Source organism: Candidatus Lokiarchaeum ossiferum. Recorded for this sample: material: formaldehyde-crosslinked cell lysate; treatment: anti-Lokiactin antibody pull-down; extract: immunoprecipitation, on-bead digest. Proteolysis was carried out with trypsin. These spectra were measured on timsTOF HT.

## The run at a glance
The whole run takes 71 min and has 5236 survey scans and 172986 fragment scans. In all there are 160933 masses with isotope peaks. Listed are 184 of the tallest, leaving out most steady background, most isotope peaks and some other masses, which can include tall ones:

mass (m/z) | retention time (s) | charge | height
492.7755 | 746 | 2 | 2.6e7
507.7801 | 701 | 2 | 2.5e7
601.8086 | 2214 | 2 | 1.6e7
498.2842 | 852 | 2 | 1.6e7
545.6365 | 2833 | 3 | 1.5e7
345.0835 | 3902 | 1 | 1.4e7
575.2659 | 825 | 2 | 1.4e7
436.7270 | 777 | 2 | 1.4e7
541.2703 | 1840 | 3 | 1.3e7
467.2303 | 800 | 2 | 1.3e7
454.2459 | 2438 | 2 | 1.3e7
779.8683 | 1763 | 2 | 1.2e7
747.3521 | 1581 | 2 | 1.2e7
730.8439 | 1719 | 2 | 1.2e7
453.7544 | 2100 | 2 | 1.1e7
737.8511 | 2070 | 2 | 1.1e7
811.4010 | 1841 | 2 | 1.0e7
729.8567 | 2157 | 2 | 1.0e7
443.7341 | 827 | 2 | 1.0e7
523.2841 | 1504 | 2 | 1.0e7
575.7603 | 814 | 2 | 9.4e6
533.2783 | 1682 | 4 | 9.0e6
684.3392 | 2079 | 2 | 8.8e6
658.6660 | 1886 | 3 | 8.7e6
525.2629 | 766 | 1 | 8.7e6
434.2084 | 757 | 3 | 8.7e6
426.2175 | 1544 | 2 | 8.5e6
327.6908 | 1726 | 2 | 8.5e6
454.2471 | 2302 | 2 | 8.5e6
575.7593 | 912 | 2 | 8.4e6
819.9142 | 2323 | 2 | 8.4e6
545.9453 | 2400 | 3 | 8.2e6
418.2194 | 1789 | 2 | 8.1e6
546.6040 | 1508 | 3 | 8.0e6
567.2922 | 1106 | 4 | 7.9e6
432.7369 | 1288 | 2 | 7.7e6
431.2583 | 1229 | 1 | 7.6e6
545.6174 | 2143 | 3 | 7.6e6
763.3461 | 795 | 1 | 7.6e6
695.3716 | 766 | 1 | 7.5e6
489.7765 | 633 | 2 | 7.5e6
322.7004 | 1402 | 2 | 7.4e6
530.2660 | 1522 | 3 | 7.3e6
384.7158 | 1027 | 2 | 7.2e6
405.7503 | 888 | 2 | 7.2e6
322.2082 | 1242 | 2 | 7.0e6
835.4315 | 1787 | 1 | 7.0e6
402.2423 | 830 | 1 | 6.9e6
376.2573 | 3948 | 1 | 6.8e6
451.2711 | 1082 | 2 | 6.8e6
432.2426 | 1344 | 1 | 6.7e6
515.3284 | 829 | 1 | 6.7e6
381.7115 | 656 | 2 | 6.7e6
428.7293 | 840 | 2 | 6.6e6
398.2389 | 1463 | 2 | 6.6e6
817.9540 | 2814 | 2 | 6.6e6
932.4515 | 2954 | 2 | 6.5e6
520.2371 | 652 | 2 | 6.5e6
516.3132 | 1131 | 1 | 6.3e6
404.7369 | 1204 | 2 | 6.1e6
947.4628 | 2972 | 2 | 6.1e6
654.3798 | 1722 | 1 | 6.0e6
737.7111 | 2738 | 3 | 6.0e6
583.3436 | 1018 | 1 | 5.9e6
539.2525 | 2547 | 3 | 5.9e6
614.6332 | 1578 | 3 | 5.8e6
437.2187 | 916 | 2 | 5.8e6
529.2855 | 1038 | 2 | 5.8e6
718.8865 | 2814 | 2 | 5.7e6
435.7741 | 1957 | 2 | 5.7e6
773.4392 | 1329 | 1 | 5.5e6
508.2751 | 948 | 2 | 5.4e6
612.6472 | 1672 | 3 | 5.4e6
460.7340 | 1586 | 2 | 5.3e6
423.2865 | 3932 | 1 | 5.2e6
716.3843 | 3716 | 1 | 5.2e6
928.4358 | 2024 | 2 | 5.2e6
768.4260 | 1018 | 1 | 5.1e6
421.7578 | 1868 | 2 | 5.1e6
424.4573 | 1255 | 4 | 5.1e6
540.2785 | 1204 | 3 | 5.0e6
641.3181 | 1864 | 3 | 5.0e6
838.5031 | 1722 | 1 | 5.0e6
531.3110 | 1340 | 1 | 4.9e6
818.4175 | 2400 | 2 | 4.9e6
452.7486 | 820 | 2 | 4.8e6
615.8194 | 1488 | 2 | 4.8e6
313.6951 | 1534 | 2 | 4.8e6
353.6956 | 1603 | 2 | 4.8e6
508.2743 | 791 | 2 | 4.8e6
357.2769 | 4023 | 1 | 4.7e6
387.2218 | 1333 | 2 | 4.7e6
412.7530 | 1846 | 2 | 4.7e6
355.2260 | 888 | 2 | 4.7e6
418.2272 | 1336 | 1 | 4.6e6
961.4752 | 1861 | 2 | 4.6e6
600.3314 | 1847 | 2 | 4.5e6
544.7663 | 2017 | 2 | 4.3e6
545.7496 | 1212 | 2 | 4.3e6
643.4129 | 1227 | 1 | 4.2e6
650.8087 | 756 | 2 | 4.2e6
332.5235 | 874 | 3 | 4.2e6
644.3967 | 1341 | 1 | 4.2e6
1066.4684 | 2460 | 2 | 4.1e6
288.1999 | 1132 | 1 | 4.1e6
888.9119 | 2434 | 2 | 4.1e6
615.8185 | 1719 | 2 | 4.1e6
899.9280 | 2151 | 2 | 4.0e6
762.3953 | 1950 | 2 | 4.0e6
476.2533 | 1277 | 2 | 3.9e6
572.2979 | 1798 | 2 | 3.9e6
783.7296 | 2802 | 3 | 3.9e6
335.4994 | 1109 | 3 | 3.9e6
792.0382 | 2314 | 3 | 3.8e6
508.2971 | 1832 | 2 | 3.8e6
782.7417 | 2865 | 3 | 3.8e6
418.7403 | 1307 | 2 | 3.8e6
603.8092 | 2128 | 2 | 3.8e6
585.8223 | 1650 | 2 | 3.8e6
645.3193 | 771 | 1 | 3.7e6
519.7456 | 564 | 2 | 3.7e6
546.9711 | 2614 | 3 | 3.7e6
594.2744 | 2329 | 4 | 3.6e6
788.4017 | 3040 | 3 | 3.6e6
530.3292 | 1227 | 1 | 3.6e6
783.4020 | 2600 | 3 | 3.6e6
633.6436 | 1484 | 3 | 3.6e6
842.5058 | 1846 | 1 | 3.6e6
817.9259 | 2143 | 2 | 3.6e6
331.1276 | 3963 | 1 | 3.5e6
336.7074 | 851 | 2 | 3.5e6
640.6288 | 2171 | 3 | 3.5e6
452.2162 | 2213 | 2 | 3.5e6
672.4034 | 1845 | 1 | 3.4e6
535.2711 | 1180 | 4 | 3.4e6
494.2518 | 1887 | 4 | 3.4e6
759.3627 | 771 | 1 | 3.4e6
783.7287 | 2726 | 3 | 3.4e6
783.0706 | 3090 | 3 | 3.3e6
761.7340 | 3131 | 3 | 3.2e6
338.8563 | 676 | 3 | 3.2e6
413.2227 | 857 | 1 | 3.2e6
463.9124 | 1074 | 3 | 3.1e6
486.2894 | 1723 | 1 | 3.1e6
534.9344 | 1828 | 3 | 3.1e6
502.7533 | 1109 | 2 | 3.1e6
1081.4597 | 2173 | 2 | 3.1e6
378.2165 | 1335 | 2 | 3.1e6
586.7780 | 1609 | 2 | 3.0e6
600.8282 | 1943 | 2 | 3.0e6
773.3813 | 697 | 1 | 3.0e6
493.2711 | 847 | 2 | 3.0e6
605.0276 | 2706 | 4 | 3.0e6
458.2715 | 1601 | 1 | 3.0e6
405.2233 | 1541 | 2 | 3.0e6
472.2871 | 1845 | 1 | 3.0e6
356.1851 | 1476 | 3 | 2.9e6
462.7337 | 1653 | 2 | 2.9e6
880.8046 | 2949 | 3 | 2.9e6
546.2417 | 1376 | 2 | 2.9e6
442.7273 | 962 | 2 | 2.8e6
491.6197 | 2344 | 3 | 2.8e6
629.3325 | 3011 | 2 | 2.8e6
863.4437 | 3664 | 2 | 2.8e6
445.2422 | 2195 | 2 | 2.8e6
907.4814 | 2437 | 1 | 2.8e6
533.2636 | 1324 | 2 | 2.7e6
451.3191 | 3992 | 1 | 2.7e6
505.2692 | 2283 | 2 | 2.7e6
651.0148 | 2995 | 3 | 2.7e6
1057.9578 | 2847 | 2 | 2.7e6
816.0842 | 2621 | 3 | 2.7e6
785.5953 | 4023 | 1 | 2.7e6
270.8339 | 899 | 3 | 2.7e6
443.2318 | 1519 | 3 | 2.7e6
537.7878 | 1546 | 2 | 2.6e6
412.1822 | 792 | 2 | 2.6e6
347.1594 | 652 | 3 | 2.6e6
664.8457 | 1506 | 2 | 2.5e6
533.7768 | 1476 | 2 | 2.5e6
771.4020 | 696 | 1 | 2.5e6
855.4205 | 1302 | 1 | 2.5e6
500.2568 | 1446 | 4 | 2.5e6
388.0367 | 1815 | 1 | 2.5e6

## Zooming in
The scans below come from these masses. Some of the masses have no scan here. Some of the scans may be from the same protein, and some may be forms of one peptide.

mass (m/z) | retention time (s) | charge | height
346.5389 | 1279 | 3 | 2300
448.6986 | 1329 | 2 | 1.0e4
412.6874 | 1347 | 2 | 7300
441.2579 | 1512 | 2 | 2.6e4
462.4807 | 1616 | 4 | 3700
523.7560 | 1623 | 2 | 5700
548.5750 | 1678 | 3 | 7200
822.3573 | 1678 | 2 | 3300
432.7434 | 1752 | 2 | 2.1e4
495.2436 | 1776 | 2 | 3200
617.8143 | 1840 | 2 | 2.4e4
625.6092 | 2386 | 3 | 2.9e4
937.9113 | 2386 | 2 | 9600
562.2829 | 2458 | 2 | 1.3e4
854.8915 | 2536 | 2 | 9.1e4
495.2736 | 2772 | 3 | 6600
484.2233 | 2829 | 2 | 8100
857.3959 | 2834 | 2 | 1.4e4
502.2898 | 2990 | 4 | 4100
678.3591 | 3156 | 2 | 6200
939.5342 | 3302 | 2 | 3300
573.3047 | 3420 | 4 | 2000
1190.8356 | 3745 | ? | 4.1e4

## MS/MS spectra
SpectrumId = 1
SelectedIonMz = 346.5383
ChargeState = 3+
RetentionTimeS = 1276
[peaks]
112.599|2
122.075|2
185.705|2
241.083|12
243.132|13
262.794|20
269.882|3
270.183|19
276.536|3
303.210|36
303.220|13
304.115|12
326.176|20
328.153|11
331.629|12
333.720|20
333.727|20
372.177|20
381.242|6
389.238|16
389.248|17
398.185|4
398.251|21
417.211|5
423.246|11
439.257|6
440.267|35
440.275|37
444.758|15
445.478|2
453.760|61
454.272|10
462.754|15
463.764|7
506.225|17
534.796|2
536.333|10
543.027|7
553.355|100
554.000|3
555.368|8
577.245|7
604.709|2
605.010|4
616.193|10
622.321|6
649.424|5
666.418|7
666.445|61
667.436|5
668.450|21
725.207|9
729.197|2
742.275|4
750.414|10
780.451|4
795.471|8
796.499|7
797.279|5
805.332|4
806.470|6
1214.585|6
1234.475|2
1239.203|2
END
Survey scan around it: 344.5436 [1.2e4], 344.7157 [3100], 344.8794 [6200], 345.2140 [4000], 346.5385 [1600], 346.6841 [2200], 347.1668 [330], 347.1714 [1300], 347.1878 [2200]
Matched peaks:
| m/z | ion |
|---|---|
| 303.210 | y2 +KR |
| 440.275 | y3 +H |
| 553.355 | y4 +L |
| 666.445 | y5 +L |
| 333.727 | y5²⁺ |
| 795.471 | y6 +E |
| 398.251 | y6²⁺ |
| 243.132 | b2 +IE |
| 372.177 | b3 +E |
| 423.246 | y3-NH3 |
| 536.333 | y4-NH3 |
| 649.424 | y5-NH3 |
| 389.238 | y6-H2O²⁺ |
| 453.760 | y7-H2O²⁺ |
Possible peptides:
- IEELLHKR 99%
Source protein: pyruvate, phosphate dikinase (NEF87_001511, A0ABY6HRP1)

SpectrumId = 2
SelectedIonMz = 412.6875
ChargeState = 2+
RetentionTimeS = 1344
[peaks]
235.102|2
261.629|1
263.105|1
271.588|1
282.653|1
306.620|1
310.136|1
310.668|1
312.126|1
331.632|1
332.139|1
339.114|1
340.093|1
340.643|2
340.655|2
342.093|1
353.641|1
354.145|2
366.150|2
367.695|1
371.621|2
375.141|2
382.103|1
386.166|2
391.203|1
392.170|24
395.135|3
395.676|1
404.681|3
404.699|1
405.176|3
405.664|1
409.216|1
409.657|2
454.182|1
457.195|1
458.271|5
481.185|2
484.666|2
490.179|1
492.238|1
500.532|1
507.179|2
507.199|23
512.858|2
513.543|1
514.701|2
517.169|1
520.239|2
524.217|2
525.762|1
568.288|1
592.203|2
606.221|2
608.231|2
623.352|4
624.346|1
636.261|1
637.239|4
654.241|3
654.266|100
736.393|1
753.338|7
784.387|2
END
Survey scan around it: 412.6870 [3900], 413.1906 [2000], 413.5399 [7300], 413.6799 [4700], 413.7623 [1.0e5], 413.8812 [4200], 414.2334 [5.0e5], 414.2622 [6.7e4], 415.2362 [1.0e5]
Matched peaks:
| m/z | ion |
|---|---|
| 392.170 | y3 +C[+57.0215]GR |
| 507.199 | y4 +D |
| 654.266 | y5 +F |
| 753.338 | y6 +V |
| 375.141 | y3-NH3 |
| 490.179 | y4-NH3 |
| 636.261 | y5-H2O |
| 637.239 | y5-NH3 |
Possible peptides:
- AVFDC[+57.0215]GR 99%
Source protein: pyruvate, phosphate dikinase (NEF87_001511, A0ABY6HRP1)

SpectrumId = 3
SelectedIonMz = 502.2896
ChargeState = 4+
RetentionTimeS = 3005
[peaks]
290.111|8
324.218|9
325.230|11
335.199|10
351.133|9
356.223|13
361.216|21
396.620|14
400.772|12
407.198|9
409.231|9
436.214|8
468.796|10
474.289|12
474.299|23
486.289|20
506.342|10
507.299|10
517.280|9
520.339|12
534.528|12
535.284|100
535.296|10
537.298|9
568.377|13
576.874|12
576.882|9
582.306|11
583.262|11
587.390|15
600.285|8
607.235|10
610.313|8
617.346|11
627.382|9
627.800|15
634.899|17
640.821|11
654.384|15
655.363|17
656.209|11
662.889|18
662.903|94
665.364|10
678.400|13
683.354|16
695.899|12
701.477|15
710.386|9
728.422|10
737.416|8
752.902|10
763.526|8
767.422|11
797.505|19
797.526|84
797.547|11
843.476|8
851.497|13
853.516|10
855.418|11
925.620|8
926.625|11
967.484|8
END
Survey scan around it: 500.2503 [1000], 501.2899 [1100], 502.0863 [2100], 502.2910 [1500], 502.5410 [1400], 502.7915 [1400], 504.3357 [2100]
Matched peaks:
| m/z | ion |
|---|---|
| 361.216 | y3 +SVR |
| 474.299 | y4 +L |
| 587.390 | y5 +L |
| 797.526 | y7 +PL |
| 925.620 | y8 +K |
| 520.339 | y9²⁺ +N |
| 576.874 | y10²⁺ +I |
| 662.903 | y12²⁺ +GD |
| 436.214 | b4 |
| 535.284 | b5 +V |
| 967.484 | b9 |
| 710.386 | b13²⁺ |
| 654.384 | y12-NH3²⁺ |
| 517.280 | b5-H2O |
Possible peptides:
- KSGYVFGDINKPLLLSVR 99%
Source protein: pyruvate, phosphate dikinase (NEF87_001511, A0ABY6HRP1)

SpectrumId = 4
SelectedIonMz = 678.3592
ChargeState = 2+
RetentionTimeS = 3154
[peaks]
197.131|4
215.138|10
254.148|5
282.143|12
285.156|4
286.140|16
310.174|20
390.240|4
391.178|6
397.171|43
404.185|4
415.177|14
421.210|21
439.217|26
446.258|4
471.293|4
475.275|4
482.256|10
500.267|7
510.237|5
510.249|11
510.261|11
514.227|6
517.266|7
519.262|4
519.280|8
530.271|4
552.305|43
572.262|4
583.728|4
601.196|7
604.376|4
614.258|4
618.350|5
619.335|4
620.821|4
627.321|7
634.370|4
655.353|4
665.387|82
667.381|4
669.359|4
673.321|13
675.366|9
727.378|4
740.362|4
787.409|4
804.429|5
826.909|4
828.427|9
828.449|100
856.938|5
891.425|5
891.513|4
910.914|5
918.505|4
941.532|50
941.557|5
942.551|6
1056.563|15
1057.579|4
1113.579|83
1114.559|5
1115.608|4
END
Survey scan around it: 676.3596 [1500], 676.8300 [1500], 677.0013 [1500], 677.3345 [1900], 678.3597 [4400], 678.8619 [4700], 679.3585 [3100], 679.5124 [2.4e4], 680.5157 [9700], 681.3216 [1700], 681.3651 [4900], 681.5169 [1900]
Matched peaks:
| m/z | ion |
|---|---|
| 310.174 | y2 +YK |
| 439.217 | y3 +E |
| 552.305 | y4 +I |
| 665.387 | y5 +L |
| 828.449 | y6 +Y |
| 941.532 | y7 +L |
| 1056.563 | y8 +D |
| 1113.579 | y9 +G |
| 415.177 | b4 |
| 421.210 | y3-H2O |
| 282.143 | b3-H2O |
| 397.171 | b4-H2O |
| 510.261 | b5-H2O |
| 673.321 | b6-H2O |
| 215.138 | a2 |
| 669.359 | prec-H2O²⁺ |
| 286.140 | int(LGD) |
| 390.240 | int(LYL) |
| 519.280 | int(YLIE) |
Possible peptides:
- ELGDLYLIEYK 99%
Source protein: pyruvate, phosphate dikinase (NEF87_001511, A0ABY6HRP1)

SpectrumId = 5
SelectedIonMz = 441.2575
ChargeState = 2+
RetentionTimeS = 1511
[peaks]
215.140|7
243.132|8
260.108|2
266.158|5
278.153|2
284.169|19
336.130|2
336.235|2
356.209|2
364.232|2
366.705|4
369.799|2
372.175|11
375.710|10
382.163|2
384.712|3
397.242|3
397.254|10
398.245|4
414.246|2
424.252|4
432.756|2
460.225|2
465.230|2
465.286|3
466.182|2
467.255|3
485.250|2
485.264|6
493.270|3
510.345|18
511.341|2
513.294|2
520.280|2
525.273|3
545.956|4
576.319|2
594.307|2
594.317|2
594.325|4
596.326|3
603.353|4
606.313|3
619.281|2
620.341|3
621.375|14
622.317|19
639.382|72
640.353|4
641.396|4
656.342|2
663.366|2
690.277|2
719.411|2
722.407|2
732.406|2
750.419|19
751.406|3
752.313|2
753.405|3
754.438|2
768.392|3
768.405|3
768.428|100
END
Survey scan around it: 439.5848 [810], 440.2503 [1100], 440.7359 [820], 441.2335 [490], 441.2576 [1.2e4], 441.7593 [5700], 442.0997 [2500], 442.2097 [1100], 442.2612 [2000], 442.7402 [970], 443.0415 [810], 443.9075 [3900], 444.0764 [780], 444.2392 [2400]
Compared with scan 1, this peptide measures about 156.09 Da lighter. Shared peaks include that scan's b2 and b3. Shifted by that mass: that scan's y4 to 397.254 (y3 here), y5 to 510.345 (y4 here), y6 to 639.382 (y5 here).
Matched peaks:
| m/z | ion |
|---|---|
| 284.169 | y2 +HK |
| 397.254 | y3 +L |
| 510.345 | y4 +L |
| 639.382 | y5 +E |
| 768.428 | y6 +E |
| 384.712 | y6²⁺ |
| 243.132 | b2 +IE |
| 372.175 | b3 +E |
| 485.264 | b4 +L |
| 266.158 | y2-H2O |
| 621.375 | y5-H2O |
| 750.419 | y6-H2O |
| 751.406 | y6-NH3 |
| 375.710 | y6-H2O²⁺ |
| 467.255 | b4-H2O |
| 215.140 | a2 |
| 364.232 | int(LLH) |
Possible peptides:
- IEELLHK 99%
Source protein: pyruvate, phosphate dikinase (NEF87_001511, A0ABY6HRP1)

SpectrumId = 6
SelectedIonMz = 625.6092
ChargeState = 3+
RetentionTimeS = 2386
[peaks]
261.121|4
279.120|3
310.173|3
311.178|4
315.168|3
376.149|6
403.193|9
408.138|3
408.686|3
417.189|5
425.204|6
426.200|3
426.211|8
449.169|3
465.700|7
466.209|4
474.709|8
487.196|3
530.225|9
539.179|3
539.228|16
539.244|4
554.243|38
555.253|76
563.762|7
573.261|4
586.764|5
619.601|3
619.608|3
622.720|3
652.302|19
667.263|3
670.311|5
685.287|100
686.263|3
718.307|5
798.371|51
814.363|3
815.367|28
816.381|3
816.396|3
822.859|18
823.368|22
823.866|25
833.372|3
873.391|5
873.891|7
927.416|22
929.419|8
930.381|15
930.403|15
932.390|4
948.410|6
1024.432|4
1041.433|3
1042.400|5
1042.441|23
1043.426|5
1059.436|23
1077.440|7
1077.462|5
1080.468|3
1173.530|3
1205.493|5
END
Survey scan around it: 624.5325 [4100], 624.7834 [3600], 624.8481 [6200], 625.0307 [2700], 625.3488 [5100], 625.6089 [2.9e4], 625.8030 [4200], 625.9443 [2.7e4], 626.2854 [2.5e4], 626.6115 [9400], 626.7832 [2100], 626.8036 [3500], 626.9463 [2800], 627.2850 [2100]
Matched peaks:
| m/z | ion |
|---|---|
| 310.173 | y2 +YK |
| 425.204 | y3 +D |
| 554.243 | y4 +E |
| 685.287 | y5 +M |
| 798.371 | y6 +I |
| 927.416 | y7 +E |
| 1042.441 | y8 +D |
| 1205.493 | y9 +Y |
| 822.859 | y13²⁺ |
| 873.391 | y14²⁺ +T |
| 573.261 | b5 |
| 670.311 | b6 +P |
| 833.372 | b7 +Y |
| 417.189 | b7²⁺ |
| 948.410 | b8 +D |
| 474.709 | b8²⁺ |
| 1077.440 | b9 +E |
| 539.228 | b9²⁺ |
| 667.263 | y5-H2O |
| 1024.432 | y8-H2O |
| 814.363 | y13-NH3²⁺ |
| 426.211 | b4-H2O |
| 555.253 | b5-H2O |
| 652.302 | b6-H2O |
| 815.367 | b7-H2O |
| 408.686 | b7-NH3²⁺ |
| 930.403 | b8-H2O |
| 465.700 | b8-H2O²⁺ |
| 1059.436 | b9-H2O |
| 530.225 | b9-H2O²⁺ |
| 586.764 | b10-H2O²⁺ |
| 619.608 | prec-H2O³⁺ |
| 261.121 | int(PY) |
| 376.149 | int(PYD) |
| 408.138 | int(YDE) |
| 539.179 | int(MEDY) |
| 823.368 | y13²⁺ M+1 |
| 823.866 | y13²⁺ M+2 |
| 873.891 | y14²⁺ M+1 |
Possible peptides:
- ETGREPYDEIMEDYK 99%
Source protein: pyruvate, phosphate dikinase (NEF87_001511, A0ABY6HRP1)

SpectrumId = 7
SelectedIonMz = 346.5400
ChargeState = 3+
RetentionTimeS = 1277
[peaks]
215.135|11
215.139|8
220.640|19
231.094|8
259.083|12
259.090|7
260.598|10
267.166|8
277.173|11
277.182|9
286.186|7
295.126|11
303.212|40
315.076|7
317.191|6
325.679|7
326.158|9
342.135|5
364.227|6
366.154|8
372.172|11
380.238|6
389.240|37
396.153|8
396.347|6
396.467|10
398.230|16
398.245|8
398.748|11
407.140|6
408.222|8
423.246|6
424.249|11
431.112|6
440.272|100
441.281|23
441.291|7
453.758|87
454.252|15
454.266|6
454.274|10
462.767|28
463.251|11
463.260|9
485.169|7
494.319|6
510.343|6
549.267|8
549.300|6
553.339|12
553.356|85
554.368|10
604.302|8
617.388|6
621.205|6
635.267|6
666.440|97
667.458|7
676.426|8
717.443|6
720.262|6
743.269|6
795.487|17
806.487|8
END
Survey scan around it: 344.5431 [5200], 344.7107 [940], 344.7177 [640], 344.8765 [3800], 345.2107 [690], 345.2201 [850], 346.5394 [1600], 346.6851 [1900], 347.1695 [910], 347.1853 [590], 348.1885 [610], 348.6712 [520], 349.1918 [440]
Same precursor as scan 1 and at about the same time. Recurring here: scan 1's y2, y3, y4, y5, y6 and y6²⁺.
Matched peaks:
| m/z | ion |
|---|---|
| 303.212 | y2 +KR |
| 440.272 | y3 +H |
| 220.640 | y3²⁺ |
| 553.356 | y4 +L |
| 277.182 | y4²⁺ |
| 666.440 | y5 +L |
| 795.487 | y6 +E |
| 398.245 | y6²⁺ |
| 462.767 | y7²⁺ +E |
| 286.186 | y2-NH3 |
| 423.246 | y3-NH3 |
| 389.240 | y6-H2O²⁺ |
| 453.758 | y7-H2O²⁺ |
| 454.252 | y7-NH3²⁺ |
| 215.139 | a2 |
Possible peptides:
- IEELLHKR 99%
Source protein: pyruvate, phosphate dikinase (NEF87_001511, A0ABY6HRP1)

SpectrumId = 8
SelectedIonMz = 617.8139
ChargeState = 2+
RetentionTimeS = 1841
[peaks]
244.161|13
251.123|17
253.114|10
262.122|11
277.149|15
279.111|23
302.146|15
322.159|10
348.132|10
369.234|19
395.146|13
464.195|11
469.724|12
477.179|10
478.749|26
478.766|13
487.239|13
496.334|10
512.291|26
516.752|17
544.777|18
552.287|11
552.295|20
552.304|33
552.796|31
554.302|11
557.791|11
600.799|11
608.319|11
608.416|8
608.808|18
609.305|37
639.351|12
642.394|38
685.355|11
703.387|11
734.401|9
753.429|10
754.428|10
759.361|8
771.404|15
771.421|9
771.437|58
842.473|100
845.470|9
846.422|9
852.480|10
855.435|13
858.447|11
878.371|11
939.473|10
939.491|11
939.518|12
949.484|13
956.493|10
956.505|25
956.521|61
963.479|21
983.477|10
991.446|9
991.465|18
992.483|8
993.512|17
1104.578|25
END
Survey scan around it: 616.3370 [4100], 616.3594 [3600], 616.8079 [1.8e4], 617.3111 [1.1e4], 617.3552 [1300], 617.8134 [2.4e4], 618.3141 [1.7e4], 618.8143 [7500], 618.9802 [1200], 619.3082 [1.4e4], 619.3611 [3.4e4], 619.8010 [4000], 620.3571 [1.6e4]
Matched peaks:
| m/z | ion |
|---|---|
| 244.161 | y2 +PK |
| 642.394 | y5 +ERL |
| 771.437 | y6 +E |
| 842.473 | y7 +A |
| 956.521 | y8 +N |
| 478.766 | y8²⁺ |
| 552.295 | y9²⁺ +F |
| 279.111 | b2 +MF |
| 464.195 | b4 +NA |
| 878.371 | b7 +EER |
| 991.465 | b8 +L |
| 496.334 | y4-NH3 |
| 753.429 | y6-H2O |
| 939.491 | y8-NH3 |
| 487.239 | b8-H2O²⁺ |
| 251.123 | a2 |
| 608.808 | prec-H2O²⁺ |
| 609.305 | prec-NH3²⁺ |
Possible peptides:
- MFNAEERLPK 99%
Source protein: pyruvate, phosphate dikinase (NEF87_001511, A0ABY6HRP1)

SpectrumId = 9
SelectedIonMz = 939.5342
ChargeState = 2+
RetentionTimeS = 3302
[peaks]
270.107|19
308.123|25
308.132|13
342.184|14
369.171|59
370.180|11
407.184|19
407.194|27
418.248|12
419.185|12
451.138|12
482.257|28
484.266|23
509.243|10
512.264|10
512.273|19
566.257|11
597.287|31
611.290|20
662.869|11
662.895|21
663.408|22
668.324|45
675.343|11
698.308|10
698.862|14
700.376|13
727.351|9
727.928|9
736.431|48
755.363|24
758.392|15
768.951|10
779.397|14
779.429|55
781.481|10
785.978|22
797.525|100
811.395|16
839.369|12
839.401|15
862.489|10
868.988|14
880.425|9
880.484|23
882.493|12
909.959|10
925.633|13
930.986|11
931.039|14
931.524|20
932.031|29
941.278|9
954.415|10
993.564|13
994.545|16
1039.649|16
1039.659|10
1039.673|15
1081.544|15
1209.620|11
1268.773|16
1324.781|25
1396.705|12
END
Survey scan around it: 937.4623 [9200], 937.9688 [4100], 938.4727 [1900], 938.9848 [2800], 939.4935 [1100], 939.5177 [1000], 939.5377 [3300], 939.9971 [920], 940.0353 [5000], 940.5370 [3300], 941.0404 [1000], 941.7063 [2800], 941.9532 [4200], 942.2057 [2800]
Against scan 3, this peptide measures about 128.08 Da lighter. Recurring here: scan 3's y7, y8 and y12²⁺. Moved by the same mass: scan 3's b9 to 839.401 (b8 here).
Matched peaks:
| m/z | ion |
|---|---|
| 797.525 | y7 |
| 925.633 | y8 +K |
| 1039.659 | y9 +N |
| 1324.781 | y12 +GDI |
| 662.895 | y12²⁺ |
| 736.431 | y13²⁺ +F |
| 785.978 | y14²⁺ +V |
| 308.123 | b3 +SGY |
| 407.194 | b4 +V |
| 611.290 | b6 +FG |
| 839.401 | b8 +DI |
| 1081.544 | b10 +NK |
| 727.928 | y13-NH3²⁺ |
| 811.395 | a8 |
Possible peptides:
- SGYVFGDINKPLLLSVR 90%
Source protein: pyruvate, phosphate dikinase (NEF87_001511, A0ABY6HRP1)

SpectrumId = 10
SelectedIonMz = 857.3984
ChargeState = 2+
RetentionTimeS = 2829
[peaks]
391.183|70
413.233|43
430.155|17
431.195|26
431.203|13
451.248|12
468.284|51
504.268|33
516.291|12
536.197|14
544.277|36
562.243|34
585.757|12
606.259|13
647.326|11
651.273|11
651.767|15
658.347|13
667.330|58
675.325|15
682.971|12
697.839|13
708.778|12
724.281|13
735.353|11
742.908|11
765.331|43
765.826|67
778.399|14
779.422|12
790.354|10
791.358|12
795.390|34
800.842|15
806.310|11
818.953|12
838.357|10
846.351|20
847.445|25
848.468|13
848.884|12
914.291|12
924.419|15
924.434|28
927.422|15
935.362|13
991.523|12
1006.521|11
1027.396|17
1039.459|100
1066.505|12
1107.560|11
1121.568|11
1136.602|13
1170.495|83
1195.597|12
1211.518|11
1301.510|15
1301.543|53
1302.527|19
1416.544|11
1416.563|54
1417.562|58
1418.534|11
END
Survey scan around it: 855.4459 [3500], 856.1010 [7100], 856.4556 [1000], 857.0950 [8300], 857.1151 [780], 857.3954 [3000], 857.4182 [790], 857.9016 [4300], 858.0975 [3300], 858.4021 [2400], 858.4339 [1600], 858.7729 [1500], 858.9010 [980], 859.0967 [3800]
Matched peaks:
| m/z | ion |
|---|---|
| 391.183 | y3 +DEK |
| 504.268 | y4 +I |
| 667.330 | y5 +Y |
| 795.390 | y6 +Q |
| 924.434 | y7 +E |
| 1039.459 | y8 +D |
| 1170.495 | y9 +M |
| 585.757 | y9²⁺ |
| 1301.543 | y10 +M |
| 651.273 | y10²⁺ |
| 1416.563 | y11 +D |
| 708.778 | y11²⁺ |
| 765.331 | y12²⁺ +I |
| 800.842 | y13²⁺ +A |
| 413.233 | b4 |
| 544.277 | b5 +M |
| 675.325 | b6 +M |
| 790.354 | b7 +D |
| 647.326 | a6 |
| 848.884 | prec-NH3²⁺ |
| 431.195 | int(AIDM) |
| 536.197 | int(DEQY) |
| 765.826 | y12²⁺ M+1 |
| 1417.562 | y11 M+1 |
Possible peptides:
- IAIDMMDEQYIDEK 99%
Source protein: pyruvate, phosphate dikinase (NEF87_001511, A0ABY6HRP1)

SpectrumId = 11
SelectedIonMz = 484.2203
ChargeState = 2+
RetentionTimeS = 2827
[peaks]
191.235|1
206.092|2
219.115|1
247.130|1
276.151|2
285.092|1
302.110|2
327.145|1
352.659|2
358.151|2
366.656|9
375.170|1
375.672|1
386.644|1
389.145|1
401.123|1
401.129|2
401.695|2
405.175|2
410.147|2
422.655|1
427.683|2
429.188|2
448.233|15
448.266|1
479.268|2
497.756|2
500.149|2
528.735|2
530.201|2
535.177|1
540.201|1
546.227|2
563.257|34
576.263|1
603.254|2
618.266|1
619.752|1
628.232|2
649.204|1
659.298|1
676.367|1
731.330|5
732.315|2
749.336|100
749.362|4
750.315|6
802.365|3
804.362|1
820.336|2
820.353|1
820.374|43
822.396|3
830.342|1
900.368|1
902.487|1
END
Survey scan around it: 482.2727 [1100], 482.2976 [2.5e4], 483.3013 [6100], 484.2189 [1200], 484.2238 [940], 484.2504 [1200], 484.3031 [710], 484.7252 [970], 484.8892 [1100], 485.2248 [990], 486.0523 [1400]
Matched peaks:
| m/z | ion |
|---|---|
| 448.233 | y3 +SWR |
| 563.257 | y4 +D |
| 749.336 | y5 +W |
| 375.170 | y5²⁺ |
| 820.374 | y6 +A |
| 219.115 | b2 +FA |
| 546.227 | y4-NH3 |
| 731.330 | y5-H2O |
| 732.315 | y5-NH3 |
| 366.656 | y5-NH3²⁺ |
| 802.365 | y6-H2O |
| 389.145 | int(WDS) |
Possible peptides:
- FAWDSWR 95%
Source protein: pyruvate, phosphate dikinase (NEF87_001511, A0ABY6HRP1)

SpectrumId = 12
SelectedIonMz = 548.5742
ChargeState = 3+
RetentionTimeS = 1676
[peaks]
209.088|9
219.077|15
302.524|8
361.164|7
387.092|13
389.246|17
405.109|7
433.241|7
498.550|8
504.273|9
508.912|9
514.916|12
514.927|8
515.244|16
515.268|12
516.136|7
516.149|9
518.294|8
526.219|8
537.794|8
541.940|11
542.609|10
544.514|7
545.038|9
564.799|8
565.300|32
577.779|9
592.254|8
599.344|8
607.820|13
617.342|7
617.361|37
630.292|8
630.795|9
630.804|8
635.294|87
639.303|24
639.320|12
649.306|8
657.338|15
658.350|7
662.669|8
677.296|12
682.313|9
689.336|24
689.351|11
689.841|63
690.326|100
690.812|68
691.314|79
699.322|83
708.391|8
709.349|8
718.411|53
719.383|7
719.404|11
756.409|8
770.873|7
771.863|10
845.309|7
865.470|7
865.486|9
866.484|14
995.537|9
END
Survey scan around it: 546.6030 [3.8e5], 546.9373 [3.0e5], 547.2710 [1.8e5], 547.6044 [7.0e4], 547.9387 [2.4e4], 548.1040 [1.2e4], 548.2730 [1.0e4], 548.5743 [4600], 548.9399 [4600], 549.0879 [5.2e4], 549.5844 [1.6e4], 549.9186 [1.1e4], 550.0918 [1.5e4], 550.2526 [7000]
Matched peaks:
| m/z | ion |
|---|---|
| 389.246 | y3 +NKK |
| 518.294 | y4 +E |
| 617.361 | y5 +V |
| 718.411 | y6 +T |
| 865.486 | y7 +F |
| 433.241 | y7²⁺ |
| 577.779 | y9²⁺ +C[+57.0215]E |
| 635.294 | y10²⁺ +D |
| 699.322 | y11²⁺ +Q |
| 599.344 | y5-H2O |
| 690.326 | y11-H2O²⁺ |
| 690.812 | y11-NH3²⁺ |
| 219.077 | a2 |
| 405.109 | int(DC[+57.0215]E) |
| 691.314 | y11-NH3²⁺ M+1 |
Possible peptides:
- DMQDC[+57.0215]EFTVENKK 99%
Source protein: pyruvate, phosphate dikinase (NEF87_001511, A0ABY6HRP1)

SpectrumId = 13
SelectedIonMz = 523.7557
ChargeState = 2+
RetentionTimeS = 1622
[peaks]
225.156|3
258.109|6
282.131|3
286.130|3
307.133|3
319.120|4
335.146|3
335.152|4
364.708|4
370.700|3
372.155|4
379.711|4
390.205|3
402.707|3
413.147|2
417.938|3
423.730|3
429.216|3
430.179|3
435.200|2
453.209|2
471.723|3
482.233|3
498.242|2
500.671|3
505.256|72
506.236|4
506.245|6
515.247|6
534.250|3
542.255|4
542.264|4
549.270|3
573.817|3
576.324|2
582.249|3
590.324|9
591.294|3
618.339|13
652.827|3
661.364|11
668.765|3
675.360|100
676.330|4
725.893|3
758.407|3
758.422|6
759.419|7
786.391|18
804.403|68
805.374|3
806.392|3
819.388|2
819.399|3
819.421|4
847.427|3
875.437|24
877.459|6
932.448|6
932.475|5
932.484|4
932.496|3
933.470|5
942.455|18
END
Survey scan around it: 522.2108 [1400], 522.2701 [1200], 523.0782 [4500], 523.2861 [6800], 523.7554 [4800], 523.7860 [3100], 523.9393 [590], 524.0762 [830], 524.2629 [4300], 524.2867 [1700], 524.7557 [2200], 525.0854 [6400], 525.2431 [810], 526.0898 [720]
Matched peaks:
| m/z | ion |
|---|---|
| 335.152 | y2 +C[+57.0215]R |
| 505.256 | y4 +GL |
| 618.339 | y5 +I |
| 675.360 | y6 +G |
| 804.403 | y7 +E |
| 402.707 | y7²⁺ |
| 875.437 | y8 +A |
| 932.475 | y9 +G |
| 372.155 | b4 |
| 542.255 | b6 +GI |
| 786.391 | y7-H2O |
| 429.216 | y8-H2O²⁺ |
| 582.249 | b7-NH3 |
| 515.247 | prec-NH3²⁺ |
| 258.109 | int(GAE) |
| 933.470 | y9 M+1 |
Possible peptides:
- NGAEGIGLC[+57.0215]R 99%
Source protein: pyruvate, phosphate dikinase (NEF87_001511, A0ABY6HRP1)

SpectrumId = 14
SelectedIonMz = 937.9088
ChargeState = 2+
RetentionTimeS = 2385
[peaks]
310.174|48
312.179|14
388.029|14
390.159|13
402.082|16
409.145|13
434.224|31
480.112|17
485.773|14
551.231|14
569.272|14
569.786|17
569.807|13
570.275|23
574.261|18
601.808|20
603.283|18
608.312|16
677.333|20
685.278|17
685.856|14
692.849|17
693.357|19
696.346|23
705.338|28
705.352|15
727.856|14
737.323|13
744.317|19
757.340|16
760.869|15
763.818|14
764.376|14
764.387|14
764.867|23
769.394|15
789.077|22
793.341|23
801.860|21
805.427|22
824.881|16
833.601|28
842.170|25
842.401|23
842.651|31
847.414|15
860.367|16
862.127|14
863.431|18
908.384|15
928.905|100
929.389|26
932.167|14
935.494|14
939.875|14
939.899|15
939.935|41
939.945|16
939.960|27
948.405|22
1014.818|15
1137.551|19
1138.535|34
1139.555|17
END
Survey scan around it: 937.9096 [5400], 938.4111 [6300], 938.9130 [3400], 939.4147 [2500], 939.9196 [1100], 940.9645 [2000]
The same neutral mass as scan 6, in a different charge state and at about the same time. Recurring here: that scan's b8, y2 and y5.
Matched peaks:
| m/z | ion |
|---|---|
| 310.174 | y2 +YK |
| 685.278 | y5 +MED |
| 948.405 | b8 |
| 928.905 | prec-H2O²⁺ |
| 929.389 | prec-NH3²⁺ |
Possible peptides:
- ETGREPYDEIMEDYK 60%
- another sequence or form 40%
Source protein: pyruvate, phosphate dikinase (NEF87_001511, A0ABY6HRP1), if the peptide is right

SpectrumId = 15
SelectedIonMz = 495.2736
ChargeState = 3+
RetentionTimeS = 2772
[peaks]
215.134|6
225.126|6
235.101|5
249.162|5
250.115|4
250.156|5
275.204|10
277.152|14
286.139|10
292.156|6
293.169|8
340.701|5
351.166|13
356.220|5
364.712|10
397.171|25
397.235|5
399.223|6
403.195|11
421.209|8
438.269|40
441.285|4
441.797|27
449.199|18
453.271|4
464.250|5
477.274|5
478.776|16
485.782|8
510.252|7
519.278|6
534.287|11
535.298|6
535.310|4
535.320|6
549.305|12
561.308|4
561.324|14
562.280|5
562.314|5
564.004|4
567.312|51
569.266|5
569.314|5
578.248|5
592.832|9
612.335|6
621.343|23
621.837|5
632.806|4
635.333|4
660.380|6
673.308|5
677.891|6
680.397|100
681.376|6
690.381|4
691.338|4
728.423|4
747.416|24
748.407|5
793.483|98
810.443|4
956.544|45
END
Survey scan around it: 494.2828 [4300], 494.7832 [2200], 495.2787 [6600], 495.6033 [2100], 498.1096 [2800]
Against scan 4, the neutral mass is about 128.10 Da heavier. Moved by the same mass: scan 4's y2 to 438.269 (y3 here), y3 to 567.312 (y4 here), y4 to 680.397 (y5 here), y5 to 793.483 (y6 here), y6 to 956.544 (y7 here).
Matched peaks:
| m/z | ion |
|---|---|
| 275.204 | y2 +KK |
| 438.269 | y3 +Y |
| 567.312 | y4 +E |
| 680.397 | y5 +I |
| 340.701 | y5²⁺ |
| 793.483 | y6 +L |
| 956.544 | y7 +Y |
| 478.776 | y7²⁺ |
| 535.320 | y8²⁺ +L |
| 592.832 | y9²⁺ +D |
| 621.343 | y10²⁺ +G |
| 677.891 | y11²⁺ +L |
| 691.338 | b6 |
| 549.305 | y4-H2O |
| 612.335 | y10-H2O²⁺ |
| 225.126 | b2-H2O |
| 397.171 | b4-H2O |
| 510.252 | b5-H2O |
| 673.308 | b6-H2O |
| 249.162 | int(LY-CO) |
| 277.152 | int(LY) |
| 286.139 | int(LGD) |
| 356.220 | int(LIE) |
| 399.223 | int(LGDL) |
| 403.195 | int(EYK-H2O) |
| 421.209 | int(EYK) |
| 519.278 | int(YLIE) |
Possible peptides:
- ELGDLYLIEYKK 99%
Source protein: pyruvate, phosphate dikinase (NEF87_001511, A0ABY6HRP1)

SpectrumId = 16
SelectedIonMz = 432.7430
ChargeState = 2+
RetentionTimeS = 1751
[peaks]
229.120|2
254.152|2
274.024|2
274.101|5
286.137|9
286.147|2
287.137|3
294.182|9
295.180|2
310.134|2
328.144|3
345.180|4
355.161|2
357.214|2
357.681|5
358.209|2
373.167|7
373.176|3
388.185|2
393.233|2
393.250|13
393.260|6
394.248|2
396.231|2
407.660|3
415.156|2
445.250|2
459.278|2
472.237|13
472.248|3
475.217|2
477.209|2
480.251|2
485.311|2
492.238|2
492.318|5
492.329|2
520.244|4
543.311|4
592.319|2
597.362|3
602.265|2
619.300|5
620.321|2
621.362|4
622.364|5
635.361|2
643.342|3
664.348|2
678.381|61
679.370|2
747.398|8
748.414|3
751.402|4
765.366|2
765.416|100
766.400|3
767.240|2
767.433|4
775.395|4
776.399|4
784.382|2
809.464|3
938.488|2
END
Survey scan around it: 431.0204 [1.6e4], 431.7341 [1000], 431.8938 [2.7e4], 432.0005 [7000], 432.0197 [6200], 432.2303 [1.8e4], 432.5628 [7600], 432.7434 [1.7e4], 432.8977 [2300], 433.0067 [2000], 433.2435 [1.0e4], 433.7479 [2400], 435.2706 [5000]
Matched peaks:
| m/z | ion |
|---|---|
| 294.182 | y2 +FK |
| 393.250 | y3 +V |
| 492.318 | y4 +V |
| 621.362 | y5 +E |
| 678.381 | y6 +G |
| 765.416 | y7 +S |
| 373.176 | b4 |
| 472.237 | b5 +V |
| 747.398 | y7-H2O |
| 355.161 | b4-H2O |
| 345.180 | a4 |
| 229.120 | int(EV) |
| 274.101 | int(SGE) |
Possible peptides:
- VSGEVVFK 99%
Source protein: pyruvate, phosphate dikinase (NEF87_001511, A0ABY6HRP1)

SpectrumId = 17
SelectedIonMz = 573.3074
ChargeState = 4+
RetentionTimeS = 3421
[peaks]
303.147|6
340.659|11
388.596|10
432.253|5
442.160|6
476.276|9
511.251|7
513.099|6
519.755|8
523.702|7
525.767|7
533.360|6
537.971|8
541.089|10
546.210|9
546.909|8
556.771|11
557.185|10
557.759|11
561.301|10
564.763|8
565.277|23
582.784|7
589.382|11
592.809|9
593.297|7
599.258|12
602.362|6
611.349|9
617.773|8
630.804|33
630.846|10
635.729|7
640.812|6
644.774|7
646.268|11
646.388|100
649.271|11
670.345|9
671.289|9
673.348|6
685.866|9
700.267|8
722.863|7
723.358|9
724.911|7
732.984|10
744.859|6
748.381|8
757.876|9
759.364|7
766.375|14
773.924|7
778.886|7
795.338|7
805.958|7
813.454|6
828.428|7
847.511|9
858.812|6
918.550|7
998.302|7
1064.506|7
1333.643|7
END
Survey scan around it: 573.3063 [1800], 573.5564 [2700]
Matched peaks:
| m/z | ion |
|---|---|
| 476.276 | y4 |
| 646.388 | y6 +GI |
| 565.277 | b10²⁺ |
| 630.804 | b11²⁺ +M |
| 722.863 | b13²⁺ +IA |
| 766.375 | b14²⁺ +S |
| 511.251 | b14³⁺ |
| 556.771 | b10-NH3²⁺ |
| 723.358 | b13²⁺ M+1 |
Possible peptides:
- KETKPEDFPGMIASIGILTSR 90%
Source protein: pyruvate, phosphate dikinase (NEF87_001511, A0ABY6HRP1)

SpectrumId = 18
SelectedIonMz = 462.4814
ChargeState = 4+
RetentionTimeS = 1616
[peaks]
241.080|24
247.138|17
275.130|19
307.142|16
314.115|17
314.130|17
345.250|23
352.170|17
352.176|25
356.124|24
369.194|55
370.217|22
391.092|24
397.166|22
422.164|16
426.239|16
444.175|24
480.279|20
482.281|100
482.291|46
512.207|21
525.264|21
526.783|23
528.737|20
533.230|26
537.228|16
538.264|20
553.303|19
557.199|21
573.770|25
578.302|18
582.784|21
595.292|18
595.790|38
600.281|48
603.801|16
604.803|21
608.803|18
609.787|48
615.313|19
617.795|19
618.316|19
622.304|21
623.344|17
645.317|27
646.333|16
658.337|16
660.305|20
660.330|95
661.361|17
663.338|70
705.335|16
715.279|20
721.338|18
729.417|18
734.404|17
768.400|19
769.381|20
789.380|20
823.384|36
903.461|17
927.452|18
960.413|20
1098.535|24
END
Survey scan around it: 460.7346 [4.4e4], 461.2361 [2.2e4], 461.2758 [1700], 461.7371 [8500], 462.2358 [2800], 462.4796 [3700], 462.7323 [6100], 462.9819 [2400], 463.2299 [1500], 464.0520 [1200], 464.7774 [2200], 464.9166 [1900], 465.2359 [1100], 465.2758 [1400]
Matched peaks:
| m/z | ion |
|---|---|
| 369.194 | y3 +GHR |
| 482.281 | y4 +L |
| 927.452 | y8 |
| 663.338 | b5 |
| 525.264 | b8²⁺ +KEE |
| 617.795 | b10²⁺ +NA |
| 352.176 | y3-NH3 |
| 705.335 | y12-NH3²⁺ |
| 769.381 | y13-H2O²⁺ |
| 533.230 | b4-NH3 |
| 645.317 | b5-H2O |
| 903.461 | b7-NH3 |
| 573.770 | b9-NH3²⁺ |
| 608.803 | b10-H2O²⁺ |
| 444.175 | int(EENA) |
Possible peptides:
- KYEELKEENAMLGHR 90%
Source protein: pyruvate, phosphate dikinase (NEF87_001511, A0ABY6HRP1)

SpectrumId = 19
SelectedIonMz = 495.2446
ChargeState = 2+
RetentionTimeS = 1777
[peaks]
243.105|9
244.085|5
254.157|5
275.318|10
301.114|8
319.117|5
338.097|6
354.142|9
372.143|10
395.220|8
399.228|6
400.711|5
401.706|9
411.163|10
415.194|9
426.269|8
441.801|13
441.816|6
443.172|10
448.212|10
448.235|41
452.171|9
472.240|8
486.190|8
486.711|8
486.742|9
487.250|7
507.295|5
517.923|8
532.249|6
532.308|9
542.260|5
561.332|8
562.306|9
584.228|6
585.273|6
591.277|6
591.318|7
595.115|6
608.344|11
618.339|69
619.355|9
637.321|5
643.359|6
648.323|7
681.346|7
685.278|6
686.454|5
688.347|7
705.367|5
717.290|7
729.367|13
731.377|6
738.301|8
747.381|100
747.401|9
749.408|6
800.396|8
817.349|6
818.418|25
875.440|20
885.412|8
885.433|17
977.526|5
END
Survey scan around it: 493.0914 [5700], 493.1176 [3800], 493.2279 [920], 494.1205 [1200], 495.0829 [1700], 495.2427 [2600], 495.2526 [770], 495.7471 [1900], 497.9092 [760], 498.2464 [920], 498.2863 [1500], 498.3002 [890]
Against scan 13, this peptide measures about 57.02 Da lighter. Recurring here: that scan's b6. Shifted by that mass: scan 13's y4 to 448.235, y6 to 618.339, y7 to 747.381, y8 to 818.418, y9 to 875.440.
Matched peaks:
| m/z | ion |
|---|---|
| 448.235 | y4 |
| 618.339 | y6 +GI |
| 747.381 | y7 +E |
| 818.418 | y8 +A |
| 875.440 | y9 +G |
| 243.105 | b3 +NGA |
| 542.260 | b6 +EGI |
| 729.367 | y7-H2O |
| 400.711 | y8-H2O²⁺ |
| 354.142 | b4-H2O |
| 411.163 | b5-H2O |
Possible peptides:
- NGAEGIGLCR 99%
Source protein: pyruvate, phosphate dikinase (NEF87_001511, A0ABY6HRP1)

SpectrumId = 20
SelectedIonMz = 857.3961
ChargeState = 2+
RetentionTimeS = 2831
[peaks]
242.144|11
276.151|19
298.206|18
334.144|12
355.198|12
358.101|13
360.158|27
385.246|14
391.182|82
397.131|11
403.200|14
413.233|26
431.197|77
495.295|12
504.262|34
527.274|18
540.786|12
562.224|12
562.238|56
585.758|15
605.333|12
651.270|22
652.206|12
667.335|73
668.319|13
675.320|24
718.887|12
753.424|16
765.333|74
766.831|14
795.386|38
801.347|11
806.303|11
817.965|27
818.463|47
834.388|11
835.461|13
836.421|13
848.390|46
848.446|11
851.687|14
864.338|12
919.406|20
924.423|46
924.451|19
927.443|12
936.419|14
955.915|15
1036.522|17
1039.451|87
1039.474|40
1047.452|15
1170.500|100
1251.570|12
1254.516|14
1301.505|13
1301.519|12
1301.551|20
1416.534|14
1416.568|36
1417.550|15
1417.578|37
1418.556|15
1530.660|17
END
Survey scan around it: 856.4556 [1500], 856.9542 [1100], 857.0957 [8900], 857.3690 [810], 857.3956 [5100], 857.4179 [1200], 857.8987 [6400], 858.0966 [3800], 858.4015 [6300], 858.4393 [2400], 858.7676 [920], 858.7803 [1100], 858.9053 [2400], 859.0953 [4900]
Same precursor as scan 10 and at about the same time. Shared peaks include scan 10's y7, y8, y9, y9²⁺, y10, y10²⁺, y11 and y12²⁺.
Matched peaks:
| m/z | ion |
|---|---|
| 276.151 | y2 +EK |
| 391.182 | y3 +D |
| 504.262 | y4 +I |
| 667.335 | y5 +Y |
| 795.386 | y6 +Q |
| 924.423 | y7 +E |
| 1039.451 | y8 +D |
| 1170.500 | y9 +M |
| 585.758 | y9²⁺ |
| 1301.551 | y10 +M |
| 651.270 | y10²⁺ |
| 1416.568 | y11 +D |
| 765.333 | y12²⁺ +I |
| 413.233 | b4 |
| 675.320 | b6 +MM |
| 919.406 | b8 +DE |
| 1047.452 | b9 +Q |
| 385.246 | a4 |
| 848.390 | prec-H2O²⁺ |
| 360.158 | int(IDM) |
| 431.197 | int(AIDM) |
| 1417.578 | y11 M+1 |
Possible peptides:
- IAIDMMDEQYIDEK 99%
Source protein: pyruvate, phosphate dikinase (NEF87_001511, A0ABY6HRP1)

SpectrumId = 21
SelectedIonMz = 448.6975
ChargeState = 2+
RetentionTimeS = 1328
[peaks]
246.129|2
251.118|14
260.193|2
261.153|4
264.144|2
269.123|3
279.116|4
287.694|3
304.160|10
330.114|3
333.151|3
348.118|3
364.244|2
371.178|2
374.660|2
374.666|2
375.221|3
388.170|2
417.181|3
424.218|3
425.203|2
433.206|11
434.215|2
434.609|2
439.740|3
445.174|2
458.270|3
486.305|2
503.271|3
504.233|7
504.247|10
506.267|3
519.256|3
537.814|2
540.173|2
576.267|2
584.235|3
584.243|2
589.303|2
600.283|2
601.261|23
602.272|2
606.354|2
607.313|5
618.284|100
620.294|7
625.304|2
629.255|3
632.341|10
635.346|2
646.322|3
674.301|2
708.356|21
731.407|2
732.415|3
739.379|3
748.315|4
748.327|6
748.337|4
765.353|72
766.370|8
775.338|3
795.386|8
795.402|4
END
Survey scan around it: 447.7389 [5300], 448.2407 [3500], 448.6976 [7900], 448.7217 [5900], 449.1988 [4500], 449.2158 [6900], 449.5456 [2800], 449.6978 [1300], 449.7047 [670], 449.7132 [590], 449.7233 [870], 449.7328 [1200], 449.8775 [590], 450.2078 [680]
Against scan 8, this peptide measures about 338.23 Da lighter. Shared peaks include scan 8's b2. Moved by the same mass: scan 8's y5 to 304.160 (y2 here), y6 to 433.206 (y3 here), y7 to 504.247 (y4 here), y8 to 618.284 (y5 here).
Matched peaks:
| m/z | ion |
|---|---|
| 304.160 | y2 +ER |
| 433.206 | y3 +E |
| 504.247 | y4 +A |
| 618.284 | y5 +N |
| 765.353 | y6 +F |
| 279.116 | b2 +MF |
| 600.283 | y5-H2O |
| 601.261 | y5-NH3 |
| 748.327 | y6-NH3 |
| 374.666 | y6-NH3²⁺ |
| 251.118 | a2 |
Possible peptides:
- MFNAEER 99%
Source protein: pyruvate, phosphate dikinase (NEF87_001511, A0ABY6HRP1)

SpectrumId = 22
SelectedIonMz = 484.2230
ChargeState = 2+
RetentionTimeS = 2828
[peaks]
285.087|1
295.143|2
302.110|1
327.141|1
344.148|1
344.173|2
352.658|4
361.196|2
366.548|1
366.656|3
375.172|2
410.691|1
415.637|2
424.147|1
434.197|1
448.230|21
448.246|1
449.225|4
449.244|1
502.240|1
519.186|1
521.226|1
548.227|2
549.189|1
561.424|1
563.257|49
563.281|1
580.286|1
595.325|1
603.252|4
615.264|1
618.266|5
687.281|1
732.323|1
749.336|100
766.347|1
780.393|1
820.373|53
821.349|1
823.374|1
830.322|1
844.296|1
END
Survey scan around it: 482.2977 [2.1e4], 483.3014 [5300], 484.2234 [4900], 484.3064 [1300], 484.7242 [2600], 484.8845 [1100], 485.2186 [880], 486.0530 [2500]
The same precursor as scan 11 and at about the same time. Shared peaks include scan 11's y3, y4, y5, y5²⁺ and y6.
Matched peaks:
| m/z | ion |
|---|---|
| 361.196 | y2 +WR |
| 448.230 | y3 +S |
| 563.257 | y4 +D |
| 749.336 | y5 +W |
| 375.172 | y5²⁺ |
| 820.373 | y6 +A |
| 410.691 | y6²⁺ |
| 344.173 | y2-NH3 |
| 366.656 | y5-NH3²⁺ |
Possible peptides:
- FAWDSWR 99%
Source protein: pyruvate, phosphate dikinase (NEF87_001511, A0ABY6HRP1)

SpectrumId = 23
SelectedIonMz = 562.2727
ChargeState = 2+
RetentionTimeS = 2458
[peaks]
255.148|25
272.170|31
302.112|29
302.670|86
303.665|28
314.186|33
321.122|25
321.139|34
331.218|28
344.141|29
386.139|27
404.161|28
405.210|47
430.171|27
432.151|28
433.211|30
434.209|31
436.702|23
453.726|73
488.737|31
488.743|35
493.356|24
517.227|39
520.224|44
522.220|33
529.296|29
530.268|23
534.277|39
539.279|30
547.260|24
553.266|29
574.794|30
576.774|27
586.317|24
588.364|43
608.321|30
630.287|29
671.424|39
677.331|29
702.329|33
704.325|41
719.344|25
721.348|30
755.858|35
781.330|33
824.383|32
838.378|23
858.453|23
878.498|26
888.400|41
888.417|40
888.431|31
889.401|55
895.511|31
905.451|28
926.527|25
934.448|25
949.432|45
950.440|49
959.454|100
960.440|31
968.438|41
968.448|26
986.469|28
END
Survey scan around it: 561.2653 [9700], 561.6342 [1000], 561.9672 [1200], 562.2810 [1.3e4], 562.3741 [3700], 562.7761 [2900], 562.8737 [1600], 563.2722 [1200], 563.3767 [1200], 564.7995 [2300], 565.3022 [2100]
Against scan 22, this peptide measures about 156.10 Da heavier. Shifted by that mass, divided by the ion's charge: scan 22's y4 to 719.344 (y5 here), y5 to 905.451 (y6 here), y6²⁺ to 488.743 (y7²⁺ here).
Matched peaks:
| m/z | ion |
|---|---|
| 331.218 | y2 +RR |
| 302.670 | y4²⁺ +SW |
| 719.344 | y5 +D |
| 905.451 | y6 +W |
| 488.743 | y7²⁺ +A |
| 520.224 | b4 |
| 949.432 | b7 +SWR |
| 586.317 | y4-H2O |
| 702.329 | y5-NH3 |
| 888.417 | y6-NH3 |
| 959.454 | y7-NH3 |
| 553.266 | prec-H2O²⁺ |
| 950.440 | b7 M+1 |
Possible peptides:
- FAWDSWRR 99%
Source protein: pyruvate, phosphate dikinase (NEF87_001511, A0ABY6HRP1)

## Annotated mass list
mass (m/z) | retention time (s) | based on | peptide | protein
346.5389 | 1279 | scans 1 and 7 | IEELLHKR | pyruvate, phosphate dikinase (A0ABY6HRP1)
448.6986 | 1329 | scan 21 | MFNAEER | pyruvate, phosphate dikinase (A0ABY6HRP1)
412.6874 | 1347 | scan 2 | AVFDC[+57.0215]GR | pyruvate, phosphate dikinase (A0ABY6HRP1)
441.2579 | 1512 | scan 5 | IEELLHK | pyruvate, phosphate dikinase (A0ABY6HRP1)
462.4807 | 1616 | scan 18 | KYEELKEENAMLGHR | pyruvate, phosphate dikinase (A0ABY6HRP1)
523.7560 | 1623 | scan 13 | NGAEGIGLC[+57.0215]R | pyruvate, phosphate dikinase (A0ABY6HRP1)
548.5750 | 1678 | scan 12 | DMQDC[+57.0215]EFTVENKK | pyruvate, phosphate dikinase (A0ABY6HRP1)
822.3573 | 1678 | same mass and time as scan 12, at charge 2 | DMQDC[+57.0215]EFTVENKK | pyruvate, phosphate dikinase (A0ABY6HRP1)
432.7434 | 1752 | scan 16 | VSGEVVFK | pyruvate, phosphate dikinase (A0ABY6HRP1)
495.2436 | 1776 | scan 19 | NGAEGIGLCR | pyruvate, phosphate dikinase (A0ABY6HRP1)
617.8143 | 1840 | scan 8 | MFNAEERLPK | pyruvate, phosphate dikinase (A0ABY6HRP1)
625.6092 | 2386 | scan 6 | ETGREPYDEIMEDYK | pyruvate, phosphate dikinase (A0ABY6HRP1)
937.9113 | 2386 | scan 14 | ETGREPYDEIMEDYK (uncertain) | pyruvate, phosphate dikinase (A0ABY6HRP1), if the peptide is right
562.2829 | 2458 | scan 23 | FAWDSWRR | pyruvate, phosphate dikinase (A0ABY6HRP1)
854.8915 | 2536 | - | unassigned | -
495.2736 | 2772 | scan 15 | ELGDLYLIEYKK | pyruvate, phosphate dikinase (A0ABY6HRP1)
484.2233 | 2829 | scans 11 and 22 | FAWDSWR | pyruvate, phosphate dikinase (A0ABY6HRP1)
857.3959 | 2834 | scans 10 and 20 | IAIDMMDEQYIDEK | pyruvate, phosphate dikinase (A0ABY6HRP1)
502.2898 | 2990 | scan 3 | KSGYVFGDINKPLLLSVR | pyruvate, phosphate dikinase (A0ABY6HRP1)
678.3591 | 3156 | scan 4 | ELGDLYLIEYK | pyruvate, phosphate dikinase (A0ABY6HRP1)
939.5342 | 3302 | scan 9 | SGYVFGDINKPLLLSVR | pyruvate, phosphate dikinase (A0ABY6HRP1)
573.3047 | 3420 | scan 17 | KETKPEDFPGMIASIGILTSR | pyruvate, phosphate dikinase (A0ABY6HRP1)
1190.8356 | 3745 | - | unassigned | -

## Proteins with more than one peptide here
- Scans 1, 2, 3, 4, 5, 6, 7, 8, 9, 10, 11, 12, 13, 15, 16, 17, 18, 19, 20, 21, 22 and 23: 18 peptides of pyruvate, phosphate dikinase (NEF87_001511, A0ABY6HRP1). These scans cover residues 83-100, 134-141, 152-166, 184-195, 322-334, 353-366, 377-384, 409-415, 431-451, 487-494, 555-564, 568-577 and 662-676 of its 894 residues. Scan 14 may belong here too.